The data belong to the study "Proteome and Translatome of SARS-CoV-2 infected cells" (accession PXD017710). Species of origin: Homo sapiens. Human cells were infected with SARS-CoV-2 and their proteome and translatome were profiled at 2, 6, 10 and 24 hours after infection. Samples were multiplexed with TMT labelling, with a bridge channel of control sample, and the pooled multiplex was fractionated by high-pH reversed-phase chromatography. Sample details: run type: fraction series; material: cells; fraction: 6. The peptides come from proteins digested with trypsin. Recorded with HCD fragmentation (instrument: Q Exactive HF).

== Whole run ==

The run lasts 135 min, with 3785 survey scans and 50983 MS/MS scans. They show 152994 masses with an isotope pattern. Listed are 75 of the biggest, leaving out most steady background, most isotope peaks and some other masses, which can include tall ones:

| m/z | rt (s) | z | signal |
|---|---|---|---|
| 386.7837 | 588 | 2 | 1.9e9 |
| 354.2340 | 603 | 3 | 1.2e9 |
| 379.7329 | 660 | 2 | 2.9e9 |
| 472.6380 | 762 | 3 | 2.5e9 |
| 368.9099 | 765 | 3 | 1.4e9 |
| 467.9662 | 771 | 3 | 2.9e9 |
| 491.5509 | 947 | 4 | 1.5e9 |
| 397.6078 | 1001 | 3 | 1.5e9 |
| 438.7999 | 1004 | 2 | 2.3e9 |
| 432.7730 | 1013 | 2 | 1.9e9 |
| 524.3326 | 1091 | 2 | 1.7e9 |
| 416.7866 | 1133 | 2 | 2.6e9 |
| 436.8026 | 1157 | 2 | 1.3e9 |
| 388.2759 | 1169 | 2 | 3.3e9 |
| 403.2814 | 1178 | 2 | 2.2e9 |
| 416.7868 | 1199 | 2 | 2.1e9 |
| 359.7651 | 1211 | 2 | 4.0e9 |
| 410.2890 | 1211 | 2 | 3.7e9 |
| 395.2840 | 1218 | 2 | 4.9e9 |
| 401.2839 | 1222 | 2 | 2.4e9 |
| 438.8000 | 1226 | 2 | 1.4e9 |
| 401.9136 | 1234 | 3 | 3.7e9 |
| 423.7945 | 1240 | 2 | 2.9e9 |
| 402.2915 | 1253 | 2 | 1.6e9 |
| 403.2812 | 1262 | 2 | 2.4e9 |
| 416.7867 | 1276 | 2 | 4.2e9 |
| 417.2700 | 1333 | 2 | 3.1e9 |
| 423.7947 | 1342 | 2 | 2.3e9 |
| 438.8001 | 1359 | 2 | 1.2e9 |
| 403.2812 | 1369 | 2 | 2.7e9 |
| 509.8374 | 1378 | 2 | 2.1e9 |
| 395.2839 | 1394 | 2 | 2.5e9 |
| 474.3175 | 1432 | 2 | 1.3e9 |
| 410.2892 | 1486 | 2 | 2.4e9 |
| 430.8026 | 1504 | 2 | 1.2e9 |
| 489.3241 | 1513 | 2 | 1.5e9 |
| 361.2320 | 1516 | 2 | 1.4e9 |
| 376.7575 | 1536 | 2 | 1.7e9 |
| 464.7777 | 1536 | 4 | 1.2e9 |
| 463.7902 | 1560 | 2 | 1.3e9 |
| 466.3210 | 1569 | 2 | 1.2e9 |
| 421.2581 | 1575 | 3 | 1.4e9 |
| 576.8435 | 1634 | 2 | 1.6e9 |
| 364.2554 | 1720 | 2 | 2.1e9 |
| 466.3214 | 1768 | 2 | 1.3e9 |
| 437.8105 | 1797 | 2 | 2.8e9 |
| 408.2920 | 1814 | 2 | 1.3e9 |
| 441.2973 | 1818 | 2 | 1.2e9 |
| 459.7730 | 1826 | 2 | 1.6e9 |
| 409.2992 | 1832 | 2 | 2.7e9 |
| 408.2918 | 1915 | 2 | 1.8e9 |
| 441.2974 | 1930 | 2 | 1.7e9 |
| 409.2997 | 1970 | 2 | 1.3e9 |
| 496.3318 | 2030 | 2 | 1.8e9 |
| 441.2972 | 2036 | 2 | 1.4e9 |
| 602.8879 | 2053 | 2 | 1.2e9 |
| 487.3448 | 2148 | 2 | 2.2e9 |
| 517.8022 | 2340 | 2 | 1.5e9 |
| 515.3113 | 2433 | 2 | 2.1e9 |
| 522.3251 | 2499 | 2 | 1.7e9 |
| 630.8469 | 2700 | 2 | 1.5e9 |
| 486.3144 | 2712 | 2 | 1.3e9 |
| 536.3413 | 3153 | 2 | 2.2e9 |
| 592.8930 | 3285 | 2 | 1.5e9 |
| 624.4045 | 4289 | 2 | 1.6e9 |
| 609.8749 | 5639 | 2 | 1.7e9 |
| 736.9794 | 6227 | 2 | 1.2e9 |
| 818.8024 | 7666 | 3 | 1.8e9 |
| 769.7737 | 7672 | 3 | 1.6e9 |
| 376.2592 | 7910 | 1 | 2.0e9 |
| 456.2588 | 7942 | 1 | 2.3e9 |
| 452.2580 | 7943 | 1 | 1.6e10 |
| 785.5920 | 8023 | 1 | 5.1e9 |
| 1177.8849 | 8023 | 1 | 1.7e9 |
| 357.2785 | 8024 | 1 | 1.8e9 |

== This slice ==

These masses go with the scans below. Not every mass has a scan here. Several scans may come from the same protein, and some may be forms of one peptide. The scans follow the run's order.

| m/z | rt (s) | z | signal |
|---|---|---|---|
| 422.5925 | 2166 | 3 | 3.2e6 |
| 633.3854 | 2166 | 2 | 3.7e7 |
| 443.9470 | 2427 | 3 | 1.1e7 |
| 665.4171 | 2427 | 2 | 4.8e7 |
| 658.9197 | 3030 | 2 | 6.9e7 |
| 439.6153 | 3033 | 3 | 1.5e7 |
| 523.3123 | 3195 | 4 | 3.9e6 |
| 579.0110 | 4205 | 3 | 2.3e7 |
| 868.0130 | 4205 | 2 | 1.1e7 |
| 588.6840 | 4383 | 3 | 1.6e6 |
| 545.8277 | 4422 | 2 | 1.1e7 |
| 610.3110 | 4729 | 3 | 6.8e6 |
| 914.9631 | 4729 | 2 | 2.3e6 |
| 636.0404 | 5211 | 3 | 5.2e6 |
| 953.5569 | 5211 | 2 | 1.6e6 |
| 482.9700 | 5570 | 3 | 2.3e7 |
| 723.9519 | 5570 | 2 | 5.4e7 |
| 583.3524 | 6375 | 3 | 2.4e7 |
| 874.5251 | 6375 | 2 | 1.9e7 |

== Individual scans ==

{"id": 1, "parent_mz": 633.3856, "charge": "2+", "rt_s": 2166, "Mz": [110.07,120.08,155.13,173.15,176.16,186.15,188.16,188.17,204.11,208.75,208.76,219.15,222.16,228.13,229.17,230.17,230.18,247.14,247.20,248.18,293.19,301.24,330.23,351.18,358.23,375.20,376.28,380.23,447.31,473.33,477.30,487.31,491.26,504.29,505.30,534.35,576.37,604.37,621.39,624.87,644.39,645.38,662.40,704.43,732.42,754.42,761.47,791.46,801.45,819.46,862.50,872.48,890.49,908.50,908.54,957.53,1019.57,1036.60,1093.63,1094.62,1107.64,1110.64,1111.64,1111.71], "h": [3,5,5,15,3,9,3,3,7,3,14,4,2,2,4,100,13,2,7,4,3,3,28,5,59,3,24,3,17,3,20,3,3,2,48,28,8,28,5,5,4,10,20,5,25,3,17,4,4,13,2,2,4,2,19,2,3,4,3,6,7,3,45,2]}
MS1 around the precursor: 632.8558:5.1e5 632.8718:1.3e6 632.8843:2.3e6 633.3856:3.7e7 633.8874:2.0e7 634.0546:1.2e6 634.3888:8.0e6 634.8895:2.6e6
Assigned peaks: 376.28 -> y1; 447.31 -> y2; 534.35 -> y3; 662.40 -> y4; 761.47 -> y5; 908.54 -> y6; 358.23 -> b1; 505.30 -> b2; 604.37 -> b3; 732.42 -> b4; 819.46 -> b5; 890.49 -> b6; 644.39 -> y4-H2O; 645.38 -> y4-NH3; 801.45 -> b5-H2O; 872.48 -> b6-H2O; 330.23 -> a1; 477.30 -> a2; 576.37 -> a3; 704.43 -> a4; 791.46 -> a5; 862.50 -> a6; 624.87 -> prec-NH3++; 219.15 -> int. FV-CO; 228.13 -> int. VQ; 247.14 -> int. FV; 375.20 -> int. FVQ; 120.08 -> imm F; 230.17 -> cleaved tag
Matches:
  [TMT6plex]-QFVQSAK[TMT6plex]: almost certain, 99%
Source protein: Talin-1 (TLN1, Q9Y490)

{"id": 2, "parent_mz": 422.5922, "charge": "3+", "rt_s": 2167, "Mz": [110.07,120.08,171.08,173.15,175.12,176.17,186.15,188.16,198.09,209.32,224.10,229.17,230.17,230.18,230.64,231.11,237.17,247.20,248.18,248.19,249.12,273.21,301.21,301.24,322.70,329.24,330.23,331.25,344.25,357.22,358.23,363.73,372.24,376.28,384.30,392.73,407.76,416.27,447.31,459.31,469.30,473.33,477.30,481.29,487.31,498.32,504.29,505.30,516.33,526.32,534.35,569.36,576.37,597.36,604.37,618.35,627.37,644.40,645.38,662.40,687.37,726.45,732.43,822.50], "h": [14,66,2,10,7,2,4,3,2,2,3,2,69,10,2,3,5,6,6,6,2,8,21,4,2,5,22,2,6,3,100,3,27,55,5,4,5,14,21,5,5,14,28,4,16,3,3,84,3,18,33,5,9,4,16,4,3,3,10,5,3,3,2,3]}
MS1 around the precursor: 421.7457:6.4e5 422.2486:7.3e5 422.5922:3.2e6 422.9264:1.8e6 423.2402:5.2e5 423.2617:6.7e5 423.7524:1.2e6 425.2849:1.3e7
The same neutral mass as scan 1, at another charge and at about the same time. Recurring here: scan 1's b1, b2, b3, b4, y1, y2, y3 and y4.
Assigned peaks: 376.28 -> y1; 447.31 -> y2; 534.35 -> y3; 662.40 -> y4; 358.23 -> b1; 505.30 -> b2; 604.37 -> b3; 732.43 -> b4; 516.33 -> y3-H2O; 644.40 -> y4-H2O; 645.38 -> y4-NH3; 322.70 -> y4-H2O++; 330.23 -> a1; 477.30 -> a2; 576.37 -> a3; 120.08 -> imm F; 230.17 -> cleaved tag
Matches:
  [TMT6plex]-QFVQSAK[TMT6plex]: almost certain, 99%
Source protein: Talin-1 (TLN1, Q9Y490)

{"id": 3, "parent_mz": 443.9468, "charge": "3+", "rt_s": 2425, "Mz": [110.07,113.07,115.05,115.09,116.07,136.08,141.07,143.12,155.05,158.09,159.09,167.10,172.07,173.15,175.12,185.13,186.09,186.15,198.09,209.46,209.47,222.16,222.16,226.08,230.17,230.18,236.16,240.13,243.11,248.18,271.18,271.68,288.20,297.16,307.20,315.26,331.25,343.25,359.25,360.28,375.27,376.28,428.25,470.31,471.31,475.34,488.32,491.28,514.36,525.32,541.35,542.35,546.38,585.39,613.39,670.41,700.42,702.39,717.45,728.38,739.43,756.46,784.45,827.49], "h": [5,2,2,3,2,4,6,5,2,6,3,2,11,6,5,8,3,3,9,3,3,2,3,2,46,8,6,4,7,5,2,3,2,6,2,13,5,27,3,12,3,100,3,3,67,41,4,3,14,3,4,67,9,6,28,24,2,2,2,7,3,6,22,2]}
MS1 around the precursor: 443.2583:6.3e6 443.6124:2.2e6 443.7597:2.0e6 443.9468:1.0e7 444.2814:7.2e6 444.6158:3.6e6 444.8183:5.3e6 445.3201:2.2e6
Assigned peaks: 376.28 -> y1; 475.34 -> y2; 546.38 -> y3; 717.45 -> y5; 343.25 -> b1; 471.31 -> b2; 542.35 -> b3; 613.39 -> b4; 670.41 -> b5; 784.45 -> b6; 359.25 -> y1-NH3; 700.42 -> y5-NH3; 525.32 -> b3-NH3; 315.26 -> a1; 514.36 -> a3; 585.39 -> a4; 756.46 -> a6; 158.09 -> int. NA-CO; 172.07 -> int. GN; 186.09 -> int. NA; 243.11 -> int. AGN; 230.17 -> cleaved tag
Matches:
  [TMT6plex]-LQAAGNAVK[TMT6plex]: almost certain, 99%
Source protein: Talin-1 (TLN1, Q9Y490) (or a close relative)

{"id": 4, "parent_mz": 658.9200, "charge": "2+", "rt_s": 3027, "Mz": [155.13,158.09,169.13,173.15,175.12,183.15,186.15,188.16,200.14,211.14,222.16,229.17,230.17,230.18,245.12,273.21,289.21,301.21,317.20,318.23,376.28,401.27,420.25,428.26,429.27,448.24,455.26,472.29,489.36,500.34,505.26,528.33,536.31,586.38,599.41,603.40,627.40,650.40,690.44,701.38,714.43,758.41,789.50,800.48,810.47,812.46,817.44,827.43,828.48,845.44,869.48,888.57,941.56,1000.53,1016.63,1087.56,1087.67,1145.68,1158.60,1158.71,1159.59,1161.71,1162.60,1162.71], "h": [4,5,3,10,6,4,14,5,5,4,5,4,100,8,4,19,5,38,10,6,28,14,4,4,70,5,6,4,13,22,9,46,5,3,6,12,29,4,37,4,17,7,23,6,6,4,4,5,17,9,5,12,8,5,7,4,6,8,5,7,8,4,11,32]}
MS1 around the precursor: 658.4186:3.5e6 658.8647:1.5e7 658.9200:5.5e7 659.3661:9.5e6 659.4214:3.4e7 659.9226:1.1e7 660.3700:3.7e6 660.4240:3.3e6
Assigned peaks: 376.28 -> y1; 489.36 -> y2; 603.40 -> y3; 690.44 -> y4; 789.50 -> y5; 888.57 -> y6; 1016.63 -> y7; 301.21 -> b1; 429.27 -> b2; 528.33 -> b3; 627.40 -> b4; 714.43 -> b5; 828.48 -> b6; 941.56 -> b7; 586.38 -> y3-NH3; 810.47 -> b6-H2O; 273.21 -> a1; 401.27 -> a2; 500.34 -> a3; 599.41 -> a4; 800.48 -> a6; 650.40 -> prec-NH3++; 230.17 -> cleaved tag
Matches:
  [TMT6plex]-AQVVSNLK[TMT6plex]: almost certain, 99%
Source protein: Talin-1 (TLN1, Q9Y490)

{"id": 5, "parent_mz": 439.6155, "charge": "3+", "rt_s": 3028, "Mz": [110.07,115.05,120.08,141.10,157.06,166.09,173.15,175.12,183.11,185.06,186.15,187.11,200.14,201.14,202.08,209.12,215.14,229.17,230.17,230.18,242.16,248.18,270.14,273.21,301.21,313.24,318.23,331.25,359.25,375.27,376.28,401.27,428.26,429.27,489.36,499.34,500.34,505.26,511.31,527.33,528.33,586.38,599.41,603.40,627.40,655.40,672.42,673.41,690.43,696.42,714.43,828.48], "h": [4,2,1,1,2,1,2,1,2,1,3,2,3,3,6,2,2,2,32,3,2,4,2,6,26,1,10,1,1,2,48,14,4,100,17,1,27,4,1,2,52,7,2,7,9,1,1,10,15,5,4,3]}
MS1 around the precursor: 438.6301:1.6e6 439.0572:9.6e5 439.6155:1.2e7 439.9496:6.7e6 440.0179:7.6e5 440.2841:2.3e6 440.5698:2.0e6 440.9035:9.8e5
The same neutral mass as scan 4, at another charge and at about the same time. Recurring here: scan 4's b3, b4, b5, b6, y1, y2, y3 and y4.
Assigned peaks: 376.28 -> y1; 489.36 -> y2; 603.40 -> y3; 690.43 -> y4; 301.21 -> b1; 429.27 -> b2; 528.33 -> b3; 627.40 -> b4; 714.43 -> b5; 828.48 -> b6; 359.25 -> y1-NH3; 586.38 -> y3-NH3; 672.42 -> y4-H2O; 673.41 -> y4-NH3; 511.31 -> b3-NH3; 696.42 -> b5-H2O; 273.21 -> a1; 401.27 -> a2; 500.34 -> a3; 599.41 -> a4; 187.11 -> int. VS; 202.08 -> int. SN; 230.17 -> cleaved tag
Matches:
  [TMT6plex]-AQVVSNLK[TMT6plex]: almost certain, 99%
Source protein: Talin-1 (TLN1, Q9Y490)

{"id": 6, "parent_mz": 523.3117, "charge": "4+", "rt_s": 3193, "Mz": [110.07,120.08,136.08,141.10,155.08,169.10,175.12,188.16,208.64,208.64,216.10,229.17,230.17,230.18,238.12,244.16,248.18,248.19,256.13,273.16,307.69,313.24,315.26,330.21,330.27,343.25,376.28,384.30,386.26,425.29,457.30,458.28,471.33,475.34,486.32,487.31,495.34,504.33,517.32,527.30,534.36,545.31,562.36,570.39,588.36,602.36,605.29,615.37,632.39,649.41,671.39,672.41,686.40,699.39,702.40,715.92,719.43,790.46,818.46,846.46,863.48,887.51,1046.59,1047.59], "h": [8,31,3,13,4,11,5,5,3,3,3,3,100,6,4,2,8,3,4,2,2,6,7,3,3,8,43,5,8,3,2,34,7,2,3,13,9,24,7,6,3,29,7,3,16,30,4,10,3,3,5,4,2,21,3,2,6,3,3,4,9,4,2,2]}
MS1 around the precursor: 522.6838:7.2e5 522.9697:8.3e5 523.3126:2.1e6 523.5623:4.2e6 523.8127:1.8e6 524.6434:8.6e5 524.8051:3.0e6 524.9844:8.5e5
Assigned peaks: 376.28 -> y1; 504.33 -> y2; 632.39 -> y3; 719.43 -> y4; 790.46 -> y5; 887.51 -> y6; 343.25 -> b1; 458.28 -> b2; 545.31 -> b3; 699.39 -> b5; 846.46 -> b6; 602.36 -> b7++; 686.40 -> b9++; 486.32 -> y2-H2O; 487.31 -> y2-NH3; 244.16 -> y2-NH3++; 615.37 -> y3-NH3; 702.40 -> y4-NH3; 715.92 -> y9-H2O++; 527.30 -> b3-H2O; 315.26 -> a1; 517.32 -> a3; 671.39 -> a5; 818.46 -> a6; 141.10 -> int. PA-CO; 155.08 -> int. PG; 169.10 -> int. PA; 216.10 -> int. SQ; 238.12 -> int. PAS-H2O; 256.13 -> int. PAS; 562.36 -> int. GFK[TMT6plex]; 120.08 -> imm F; 230.17 -> cleaved tag
Matches:
  [TMT6plex]-IDSPGFK[TMT6plex]PASQQK[TMT6plex]: almost certain, 99%
Source protein: Tight junction protein 1 (TJP1, Q07157)

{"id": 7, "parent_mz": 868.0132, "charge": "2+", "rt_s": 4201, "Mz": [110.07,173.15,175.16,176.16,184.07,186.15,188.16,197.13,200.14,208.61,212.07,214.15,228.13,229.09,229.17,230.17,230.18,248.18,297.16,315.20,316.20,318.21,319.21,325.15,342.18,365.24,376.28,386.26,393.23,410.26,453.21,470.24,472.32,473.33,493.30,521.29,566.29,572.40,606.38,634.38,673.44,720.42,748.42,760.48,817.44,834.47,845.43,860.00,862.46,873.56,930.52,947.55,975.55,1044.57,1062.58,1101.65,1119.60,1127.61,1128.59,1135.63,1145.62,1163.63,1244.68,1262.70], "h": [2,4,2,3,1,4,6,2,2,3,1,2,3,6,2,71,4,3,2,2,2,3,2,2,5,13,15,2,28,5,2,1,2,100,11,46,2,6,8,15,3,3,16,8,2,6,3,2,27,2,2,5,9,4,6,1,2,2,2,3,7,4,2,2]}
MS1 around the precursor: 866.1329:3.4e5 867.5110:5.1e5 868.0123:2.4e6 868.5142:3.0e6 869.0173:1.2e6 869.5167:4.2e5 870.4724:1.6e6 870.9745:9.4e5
Assigned peaks: 376.28 -> y1; 473.33 -> y2; 572.40 -> y3; 673.44 -> y4; 760.48 -> y5; 873.56 -> y6; 1101.65 -> y8; 393.23 -> b1; 521.29 -> b2; 634.38 -> b3; 748.42 -> b4; 862.46 -> b5; 975.55 -> b6; 1062.58 -> b7; 1163.63 -> b8; 1262.70 -> b9; 845.43 -> b5-NH3; 1044.57 -> b7-H2O; 1145.62 -> b8-H2O; 1244.68 -> b9-H2O; 365.24 -> a1; 493.30 -> a2; 606.38 -> a3; 720.42 -> a4; 834.47 -> a5; 947.55 -> a6; 1135.63 -> a8; 197.13 -> int. VP; 200.14 -> int. IN-CO; 228.13 -> int. IN; 229.09 -> int. NN; 342.18 -> int. INN; 470.24 -> int. QINN; 230.17 -> cleaved tag
Matches:
  [TMT6plex]-YQINNISTVPK[TMT6plex]: almost certain, 99%
Source protein: Tight junction protein 1 (TJP1, Q07157)

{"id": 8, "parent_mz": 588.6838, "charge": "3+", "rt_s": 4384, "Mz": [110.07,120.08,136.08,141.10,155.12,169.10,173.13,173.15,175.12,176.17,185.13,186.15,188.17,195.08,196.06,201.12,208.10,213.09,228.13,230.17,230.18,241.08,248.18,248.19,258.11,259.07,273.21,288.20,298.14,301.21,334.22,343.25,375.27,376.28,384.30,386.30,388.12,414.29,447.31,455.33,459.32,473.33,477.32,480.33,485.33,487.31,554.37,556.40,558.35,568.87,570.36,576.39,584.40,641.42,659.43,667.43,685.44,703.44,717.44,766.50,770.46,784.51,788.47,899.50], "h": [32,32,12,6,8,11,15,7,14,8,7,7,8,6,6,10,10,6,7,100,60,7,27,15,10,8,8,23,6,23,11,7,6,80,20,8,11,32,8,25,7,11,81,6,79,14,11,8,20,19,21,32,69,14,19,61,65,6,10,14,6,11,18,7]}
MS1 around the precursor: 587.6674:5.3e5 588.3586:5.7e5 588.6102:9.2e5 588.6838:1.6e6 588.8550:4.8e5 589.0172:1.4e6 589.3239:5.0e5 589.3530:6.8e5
Assigned peaks: 376.28 -> y1; 477.32 -> y2; 576.39 -> y3; 301.21 -> b1; 414.29 -> b2; 485.33 -> b3; 584.40 -> b4; 685.44 -> b5; 784.51 -> b6; 659.43 -> y4-CH4SO; 788.47 -> y5-CH4SO; 667.43 -> b5-H2O; 766.50 -> b6-H2O; 273.21 -> a1; 386.30 -> a2; 556.40 -> a4; 173.13 -> int. VT-CO; 185.13 -> int. IA; 201.12 -> int. VT; 228.13 -> int. VQ; 258.11 -> int. QE; 230.17 -> cleaved tag
Matches:
  [TMT6plex]-AIAVTVQEM[Oxidation]VTK[TMT6plex]: almost certain, 99%
Source protein: Talin-1 (TLN1, Q9Y490)

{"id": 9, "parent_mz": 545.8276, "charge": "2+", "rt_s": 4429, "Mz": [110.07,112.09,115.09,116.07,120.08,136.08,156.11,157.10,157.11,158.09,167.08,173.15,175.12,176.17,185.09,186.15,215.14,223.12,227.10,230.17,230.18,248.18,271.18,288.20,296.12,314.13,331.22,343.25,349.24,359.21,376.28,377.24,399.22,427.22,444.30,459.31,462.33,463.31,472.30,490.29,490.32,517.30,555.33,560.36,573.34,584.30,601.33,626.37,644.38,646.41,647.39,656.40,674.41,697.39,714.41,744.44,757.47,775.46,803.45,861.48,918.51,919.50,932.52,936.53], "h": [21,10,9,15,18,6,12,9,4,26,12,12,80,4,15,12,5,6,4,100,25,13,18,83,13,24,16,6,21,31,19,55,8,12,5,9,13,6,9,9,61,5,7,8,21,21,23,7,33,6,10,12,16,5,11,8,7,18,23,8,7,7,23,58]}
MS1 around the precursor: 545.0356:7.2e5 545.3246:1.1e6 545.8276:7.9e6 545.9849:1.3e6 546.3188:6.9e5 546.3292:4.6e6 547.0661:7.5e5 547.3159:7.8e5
Assigned peaks: 175.12 -> y1; 288.20 -> y2; 601.33 -> y5; 714.41 -> y6; 377.24 -> b1; 490.32 -> b2; 674.41 -> b4; 803.45 -> b5; 157.11 -> y1-H2O; 158.09 -> y1-NH3; 271.18 -> y2-NH3; 584.30 -> y5-NH3; 697.39 -> y6-NH3; 656.40 -> b4-H2O; 349.24 -> a1; 462.33 -> a2; 646.41 -> a4; 775.46 -> a5; 157.10 -> int. PS-CO; 167.08 -> int. PS-H2O; 185.09 -> int. PS; 296.12 -> int. PSE-H2O; 314.13 -> int. PSE; 427.22 -> int. LPSE; 112.09 -> imm R-NH3; 120.08 -> imm F; 230.17 -> cleaved tag
Matches:
  [TMT6plex]-FLPSELR: almost certain, 99%
Source protein: Talin-1 (TLN1, Q9Y490)

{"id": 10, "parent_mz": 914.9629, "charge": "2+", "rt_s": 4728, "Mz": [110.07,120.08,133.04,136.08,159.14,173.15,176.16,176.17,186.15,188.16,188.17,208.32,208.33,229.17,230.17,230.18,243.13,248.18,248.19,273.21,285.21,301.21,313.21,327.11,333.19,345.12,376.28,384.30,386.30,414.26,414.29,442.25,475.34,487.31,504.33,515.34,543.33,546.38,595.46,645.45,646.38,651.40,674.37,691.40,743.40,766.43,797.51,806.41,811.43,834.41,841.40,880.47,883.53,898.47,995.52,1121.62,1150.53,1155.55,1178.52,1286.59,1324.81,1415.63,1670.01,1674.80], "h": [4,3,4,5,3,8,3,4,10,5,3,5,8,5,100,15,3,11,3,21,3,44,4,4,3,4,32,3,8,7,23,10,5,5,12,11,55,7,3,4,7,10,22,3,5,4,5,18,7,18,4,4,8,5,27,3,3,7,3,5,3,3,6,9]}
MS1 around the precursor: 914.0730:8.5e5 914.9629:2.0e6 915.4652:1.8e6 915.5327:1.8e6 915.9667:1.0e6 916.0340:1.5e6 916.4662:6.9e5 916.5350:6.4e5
Assigned peaks: 376.28 -> y1; 504.33 -> y2; 651.40 -> y3; 811.43 -> y4; 898.47 -> y5; 995.52 -> y6; 1155.55 -> y7; 1286.59 -> y8; 1415.63 -> y9; 301.21 -> b1; 414.29 -> b2; 543.33 -> b3; 674.37 -> b4; 834.41 -> b5; 1178.52 -> b8; 487.31 -> y2-NH3; 273.21 -> a1; 386.30 -> a2; 515.34 -> a3; 646.38 -> a4; 806.41 -> a5; 1150.53 -> a8; 243.13 -> int. LE; 327.11 -> int. C[Carbamidomethyl]PS-H2O; 345.12 -> int. C[Carbamidomethyl]PS; 120.08 -> imm F; 133.04 -> imm C(cam); 230.17 -> cleaved tag
Matches:
  [TMT6plex]-ALEMC[Carbamidomethyl]PSC[Carbamidomethyl]FQK[TMT6plex]: almost certain, 99%
Source protein: Tetratricopeptide repeat protein 1 (TTC1, Q99614)

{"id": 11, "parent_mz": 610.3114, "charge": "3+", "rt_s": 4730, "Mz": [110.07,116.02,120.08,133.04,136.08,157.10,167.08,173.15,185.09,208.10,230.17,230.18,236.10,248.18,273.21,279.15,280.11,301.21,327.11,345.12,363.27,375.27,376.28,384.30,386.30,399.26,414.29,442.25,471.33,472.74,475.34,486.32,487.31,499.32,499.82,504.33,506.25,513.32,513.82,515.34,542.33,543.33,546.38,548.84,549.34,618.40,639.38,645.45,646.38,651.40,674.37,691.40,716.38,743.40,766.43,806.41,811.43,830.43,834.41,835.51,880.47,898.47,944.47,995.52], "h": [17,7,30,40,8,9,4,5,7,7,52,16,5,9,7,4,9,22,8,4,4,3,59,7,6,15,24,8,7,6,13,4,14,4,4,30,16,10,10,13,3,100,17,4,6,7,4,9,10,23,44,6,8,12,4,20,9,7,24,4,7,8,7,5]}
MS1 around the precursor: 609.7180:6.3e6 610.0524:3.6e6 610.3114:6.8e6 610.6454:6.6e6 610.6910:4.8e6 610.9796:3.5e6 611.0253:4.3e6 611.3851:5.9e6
Same neutral mass as scan 10, at another charge and at about the same time. Recurring here: scan 10's b4, b5, y1, y2, y3, y4, y5 and y6.
Assigned peaks: 376.28 -> y1; 504.33 -> y2; 651.40 -> y3; 811.43 -> y4; 898.47 -> y5; 995.52 -> y6; 301.21 -> b1; 414.29 -> b2; 543.33 -> b3; 674.37 -> b4; 834.41 -> b5; 486.32 -> y2-H2O; 487.31 -> y2-NH3; 273.21 -> a1; 386.30 -> a2; 515.34 -> a3; 646.38 -> a4; 806.41 -> a5; 157.10 -> int. PS-CO; 167.08 -> int. PS-H2O; 185.09 -> int. PS; 327.11 -> int. C[Carbamidomethyl]PS-H2O; 345.12 -> int. C[Carbamidomethyl]PS; 120.08 -> imm F; 133.04 -> imm C(cam); 230.17 -> cleaved tag
Matches:
  [TMT6plex]-ALEMC[Carbamidomethyl]PSC[Carbamidomethyl]FQK[TMT6plex]: almost certain, 99%
Source protein: Tetratricopeptide repeat protein 1 (TTC1, Q99614)

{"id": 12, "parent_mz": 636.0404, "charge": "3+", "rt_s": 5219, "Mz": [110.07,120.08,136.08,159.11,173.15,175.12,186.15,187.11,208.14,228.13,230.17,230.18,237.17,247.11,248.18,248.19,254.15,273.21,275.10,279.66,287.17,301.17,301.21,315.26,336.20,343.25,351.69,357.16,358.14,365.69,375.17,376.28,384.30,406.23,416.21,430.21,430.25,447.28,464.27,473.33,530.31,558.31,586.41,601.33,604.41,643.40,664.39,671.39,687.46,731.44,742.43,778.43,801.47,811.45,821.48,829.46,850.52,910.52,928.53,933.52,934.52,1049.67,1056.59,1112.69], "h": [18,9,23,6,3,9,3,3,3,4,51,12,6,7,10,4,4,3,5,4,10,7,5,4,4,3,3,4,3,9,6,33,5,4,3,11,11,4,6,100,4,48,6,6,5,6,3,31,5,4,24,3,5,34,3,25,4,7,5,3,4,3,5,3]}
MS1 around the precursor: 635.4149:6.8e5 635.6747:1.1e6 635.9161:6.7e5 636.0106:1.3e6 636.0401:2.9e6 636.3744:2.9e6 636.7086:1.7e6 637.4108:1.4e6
Assigned peaks: 376.28 -> y1; 473.33 -> y2; 237.17 -> y2++; 586.41 -> y3; 687.46 -> y4; 850.52 -> y5; 301.21 -> b1; 430.25 -> b2; 558.31 -> b3; 671.39 -> b4; 742.43 -> b5; 829.46 -> b6; 928.53 -> b7; 1056.59 -> b8; 811.45 -> b6-H2O; 910.52 -> b7-H2O; 273.21 -> a1; 530.31 -> a3; 643.40 -> a4; 801.47 -> a6; 159.11 -> int. SV-CO; 187.11 -> int. SV; 228.13 -> int. VQ; 136.08 -> imm Y; 230.17 -> cleaved tag
Matches:
  [TMT6plex]-AEQLASVQYTLPK[TMT6plex]: almost certain, 99%
Source protein: Tight junction protein 1 (TJP1, Q07157)

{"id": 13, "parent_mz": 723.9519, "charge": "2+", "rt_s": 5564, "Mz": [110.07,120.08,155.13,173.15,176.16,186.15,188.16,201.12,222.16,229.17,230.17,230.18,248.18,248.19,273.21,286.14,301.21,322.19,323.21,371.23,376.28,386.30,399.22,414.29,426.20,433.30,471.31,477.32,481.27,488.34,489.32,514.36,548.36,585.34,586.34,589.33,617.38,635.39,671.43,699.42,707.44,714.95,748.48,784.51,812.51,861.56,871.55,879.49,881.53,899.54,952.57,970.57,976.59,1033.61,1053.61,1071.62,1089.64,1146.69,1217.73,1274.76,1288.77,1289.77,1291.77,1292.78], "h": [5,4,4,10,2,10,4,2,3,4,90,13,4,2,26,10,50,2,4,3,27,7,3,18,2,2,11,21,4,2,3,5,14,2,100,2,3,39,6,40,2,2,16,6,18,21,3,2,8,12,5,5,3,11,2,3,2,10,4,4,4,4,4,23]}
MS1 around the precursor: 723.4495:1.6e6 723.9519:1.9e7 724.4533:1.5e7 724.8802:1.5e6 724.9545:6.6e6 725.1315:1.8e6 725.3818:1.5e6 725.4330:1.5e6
Assigned peaks: 376.28 -> y1; 477.32 -> y2; 548.36 -> y3; 635.39 -> y4; 748.48 -> y5; 861.56 -> y6; 976.59 -> y7; 1033.61 -> y8; 1146.69 -> y9; 301.21 -> b1; 414.29 -> b2; 471.31 -> b3; 586.34 -> b4; 699.42 -> b5; 812.51 -> b6; 899.54 -> b7; 970.57 -> b8; 1071.62 -> b9; 617.38 -> y4-H2O; 881.53 -> b7-H2O; 952.57 -> b8-H2O; 1053.61 -> b9-H2O; 273.21 -> a1; 386.30 -> a2; 671.43 -> a5; 784.51 -> a6; 871.55 -> a7; 714.95 -> prec-H2O++; 201.12 -> int. IS; 286.14 -> int. LGD; 399.22 -> int. LGDL; 230.17 -> cleaved tag
Matches:
  [TMT6plex]-ALGDLISATK[TMT6plex]: almost certain, 99%
Source protein: Talin-1 (TLN1, Q9Y490)

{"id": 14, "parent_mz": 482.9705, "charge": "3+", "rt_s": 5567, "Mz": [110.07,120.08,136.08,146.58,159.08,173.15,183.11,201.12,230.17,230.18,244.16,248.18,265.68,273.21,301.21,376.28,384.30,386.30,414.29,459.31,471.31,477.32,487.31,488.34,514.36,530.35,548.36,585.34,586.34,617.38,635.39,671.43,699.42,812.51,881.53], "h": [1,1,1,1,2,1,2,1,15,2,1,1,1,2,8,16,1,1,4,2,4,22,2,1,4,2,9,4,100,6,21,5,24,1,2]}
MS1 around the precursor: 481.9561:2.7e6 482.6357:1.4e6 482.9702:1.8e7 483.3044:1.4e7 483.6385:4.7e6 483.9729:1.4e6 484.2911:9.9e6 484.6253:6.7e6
The same neutral mass as scan 13, at another charge and at about the same time. Shared peaks include that scan's b3, b4, b5, b6, y1, y2, y3 and y4.
Assigned peaks: 376.28 -> y1; 477.32 -> y2; 548.36 -> y3; 635.39 -> y4; 301.21 -> b1; 414.29 -> b2; 471.31 -> b3; 586.34 -> b4; 699.42 -> b5; 812.51 -> b6; 459.31 -> y2-H2O; 530.35 -> y3-H2O; 265.68 -> y3-H2O++; 617.38 -> y4-H2O; 881.53 -> b7-H2O; 273.21 -> a1; 386.30 -> a2; 671.43 -> a5; 159.08 -> int. SA; 183.11 -> int. IS-H2O; 201.12 -> int. IS; 230.17 -> cleaved tag
Matches:
  [TMT6plex]-ALGDLISATK[TMT6plex]: almost certain, 99%
Source protein: Talin-1 (TLN1, Q9Y490)

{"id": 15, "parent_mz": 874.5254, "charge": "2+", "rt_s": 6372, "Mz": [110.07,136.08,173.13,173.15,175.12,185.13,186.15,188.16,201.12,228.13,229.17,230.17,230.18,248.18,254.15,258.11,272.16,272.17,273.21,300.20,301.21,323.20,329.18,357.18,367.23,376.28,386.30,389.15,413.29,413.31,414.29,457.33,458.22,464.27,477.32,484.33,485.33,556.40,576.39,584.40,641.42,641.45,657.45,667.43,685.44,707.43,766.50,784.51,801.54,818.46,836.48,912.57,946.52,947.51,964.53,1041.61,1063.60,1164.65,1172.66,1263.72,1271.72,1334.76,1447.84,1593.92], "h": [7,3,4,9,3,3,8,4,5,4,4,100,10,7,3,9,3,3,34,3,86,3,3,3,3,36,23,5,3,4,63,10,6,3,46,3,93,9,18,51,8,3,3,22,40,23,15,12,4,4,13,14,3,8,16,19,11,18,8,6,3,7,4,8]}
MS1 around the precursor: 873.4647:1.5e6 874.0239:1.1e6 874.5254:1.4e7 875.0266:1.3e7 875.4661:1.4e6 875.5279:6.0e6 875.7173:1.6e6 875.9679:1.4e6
Against scan 8, the neutral mass is about 15.99 Da lighter. The peaks in common include that scan's b2, b3, b4, b5, b6, y1, y2 and y3.
Assigned peaks: 376.28 -> y1; 477.32 -> y2; 576.39 -> y3; 707.43 -> y4; 836.48 -> y5; 964.53 -> y6; 1063.60 -> y7; 1164.65 -> y8; 1263.72 -> y9; 1334.76 -> y10; 1447.84 -> y11; 301.21 -> b1; 414.29 -> b2; 485.33 -> b3; 584.40 -> b4; 685.44 -> b5; 784.51 -> b6; 912.57 -> b7; 1041.61 -> b8; 1172.66 -> b9; 1271.72 -> b10; 818.46 -> y5-H2O; 946.52 -> y6-H2O; 947.51 -> y6-NH3; 667.43 -> b5-H2O; 766.50 -> b6-H2O; 273.21 -> a1; 386.30 -> a2; 457.33 -> a3; 556.40 -> a4; 657.45 -> a5; 173.13 -> int. VT-CO; 185.13 -> int. IA; 201.12 -> int. VT; 228.13 -> int. VQ; 254.15 -> int. AVT-H2O; 258.11 -> int. QE; 272.16 -> int. AVT; 329.18 -> int. TVQ; 357.18 -> int. VQE; 389.15 -> int. QEM; 458.22 -> int. TVQE; 230.17 -> cleaved tag
Matches:
  [TMT6plex]-AIAVTVQEMVTK[TMT6plex]: almost certain, 99%
Source protein: Talin-1 (TLN1, Q9Y490)

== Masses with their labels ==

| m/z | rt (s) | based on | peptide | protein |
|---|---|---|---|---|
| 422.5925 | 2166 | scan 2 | [TMT6plex]-QFVQSAK[TMT6plex] | TLN1 |
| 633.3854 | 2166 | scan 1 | [TMT6plex]-QFVQSAK[TMT6plex] | TLN1 |
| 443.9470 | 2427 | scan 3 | [TMT6plex]-LQAAGNAVK[TMT6plex] | TLN1 (or a close relative) |
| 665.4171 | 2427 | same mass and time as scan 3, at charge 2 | [TMT6plex]-LQAAGNAVK[TMT6plex] | TLN1 (or a close relative) |
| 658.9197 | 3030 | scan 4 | [TMT6plex]-AQVVSNLK[TMT6plex] | TLN1 |
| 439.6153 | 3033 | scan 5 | [TMT6plex]-AQVVSNLK[TMT6plex] | TLN1 |
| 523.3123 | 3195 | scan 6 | [TMT6plex]-IDSPGFK[TMT6plex]PASQQK[TMT6plex] | TJP1 |
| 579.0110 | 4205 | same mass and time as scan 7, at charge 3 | [TMT6plex]-YQINNISTVPK[TMT6plex] | TJP1 |
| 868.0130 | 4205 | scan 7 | [TMT6plex]-YQINNISTVPK[TMT6plex] | TJP1 |
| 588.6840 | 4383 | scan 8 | [TMT6plex]-AIAVTVQEM[Oxidation]VTK[TMT6plex] | TLN1 |
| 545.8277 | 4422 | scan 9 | [TMT6plex]-FLPSELR | TLN1 |
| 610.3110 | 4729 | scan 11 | [TMT6plex]-ALEMC[Carbamidomethyl]PSC[Carbamidomethyl]FQK[TMT6plex] | TTC1 |
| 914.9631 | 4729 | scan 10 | [TMT6plex]-ALEMC[Carbamidomethyl]PSC[Carbamidomethyl]FQK[TMT6plex] | TTC1 |
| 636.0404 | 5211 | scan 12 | [TMT6plex]-AEQLASVQYTLPK[TMT6plex] | TJP1 |
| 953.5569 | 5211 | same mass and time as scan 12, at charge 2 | [TMT6plex]-AEQLASVQYTLPK[TMT6plex] | TJP1 |
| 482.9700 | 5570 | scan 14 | [TMT6plex]-ALGDLISATK[TMT6plex] | TLN1 |
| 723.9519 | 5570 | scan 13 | [TMT6plex]-ALGDLISATK[TMT6plex] | TLN1 |
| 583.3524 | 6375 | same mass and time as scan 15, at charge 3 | [TMT6plex]-AIAVTVQEMVTK[TMT6plex] | TLN1 |
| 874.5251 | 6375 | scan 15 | [TMT6plex]-AIAVTVQEMVTK[TMT6plex] | TLN1 |

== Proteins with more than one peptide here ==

- Scans 1, 2, 3, 4, 5, 8, 9, 13, 14 and 15: 6 peptides of Talin-1 (TLN1, Q9Y490). These scans cover residues 1299-1306, 1524-1530, 1863-1874, 2090-2099, 2456-2464 and 2532-2538 of its 2541 residues. 1 of the peptides could also come from a close relative.
- Scans 6, 7 and 12: 3 peptides of Tight junction protein 1 (TJP1, Q07157). These scans cover residues 580-592, 910-922 and 1602-1612 of its 1748 residues.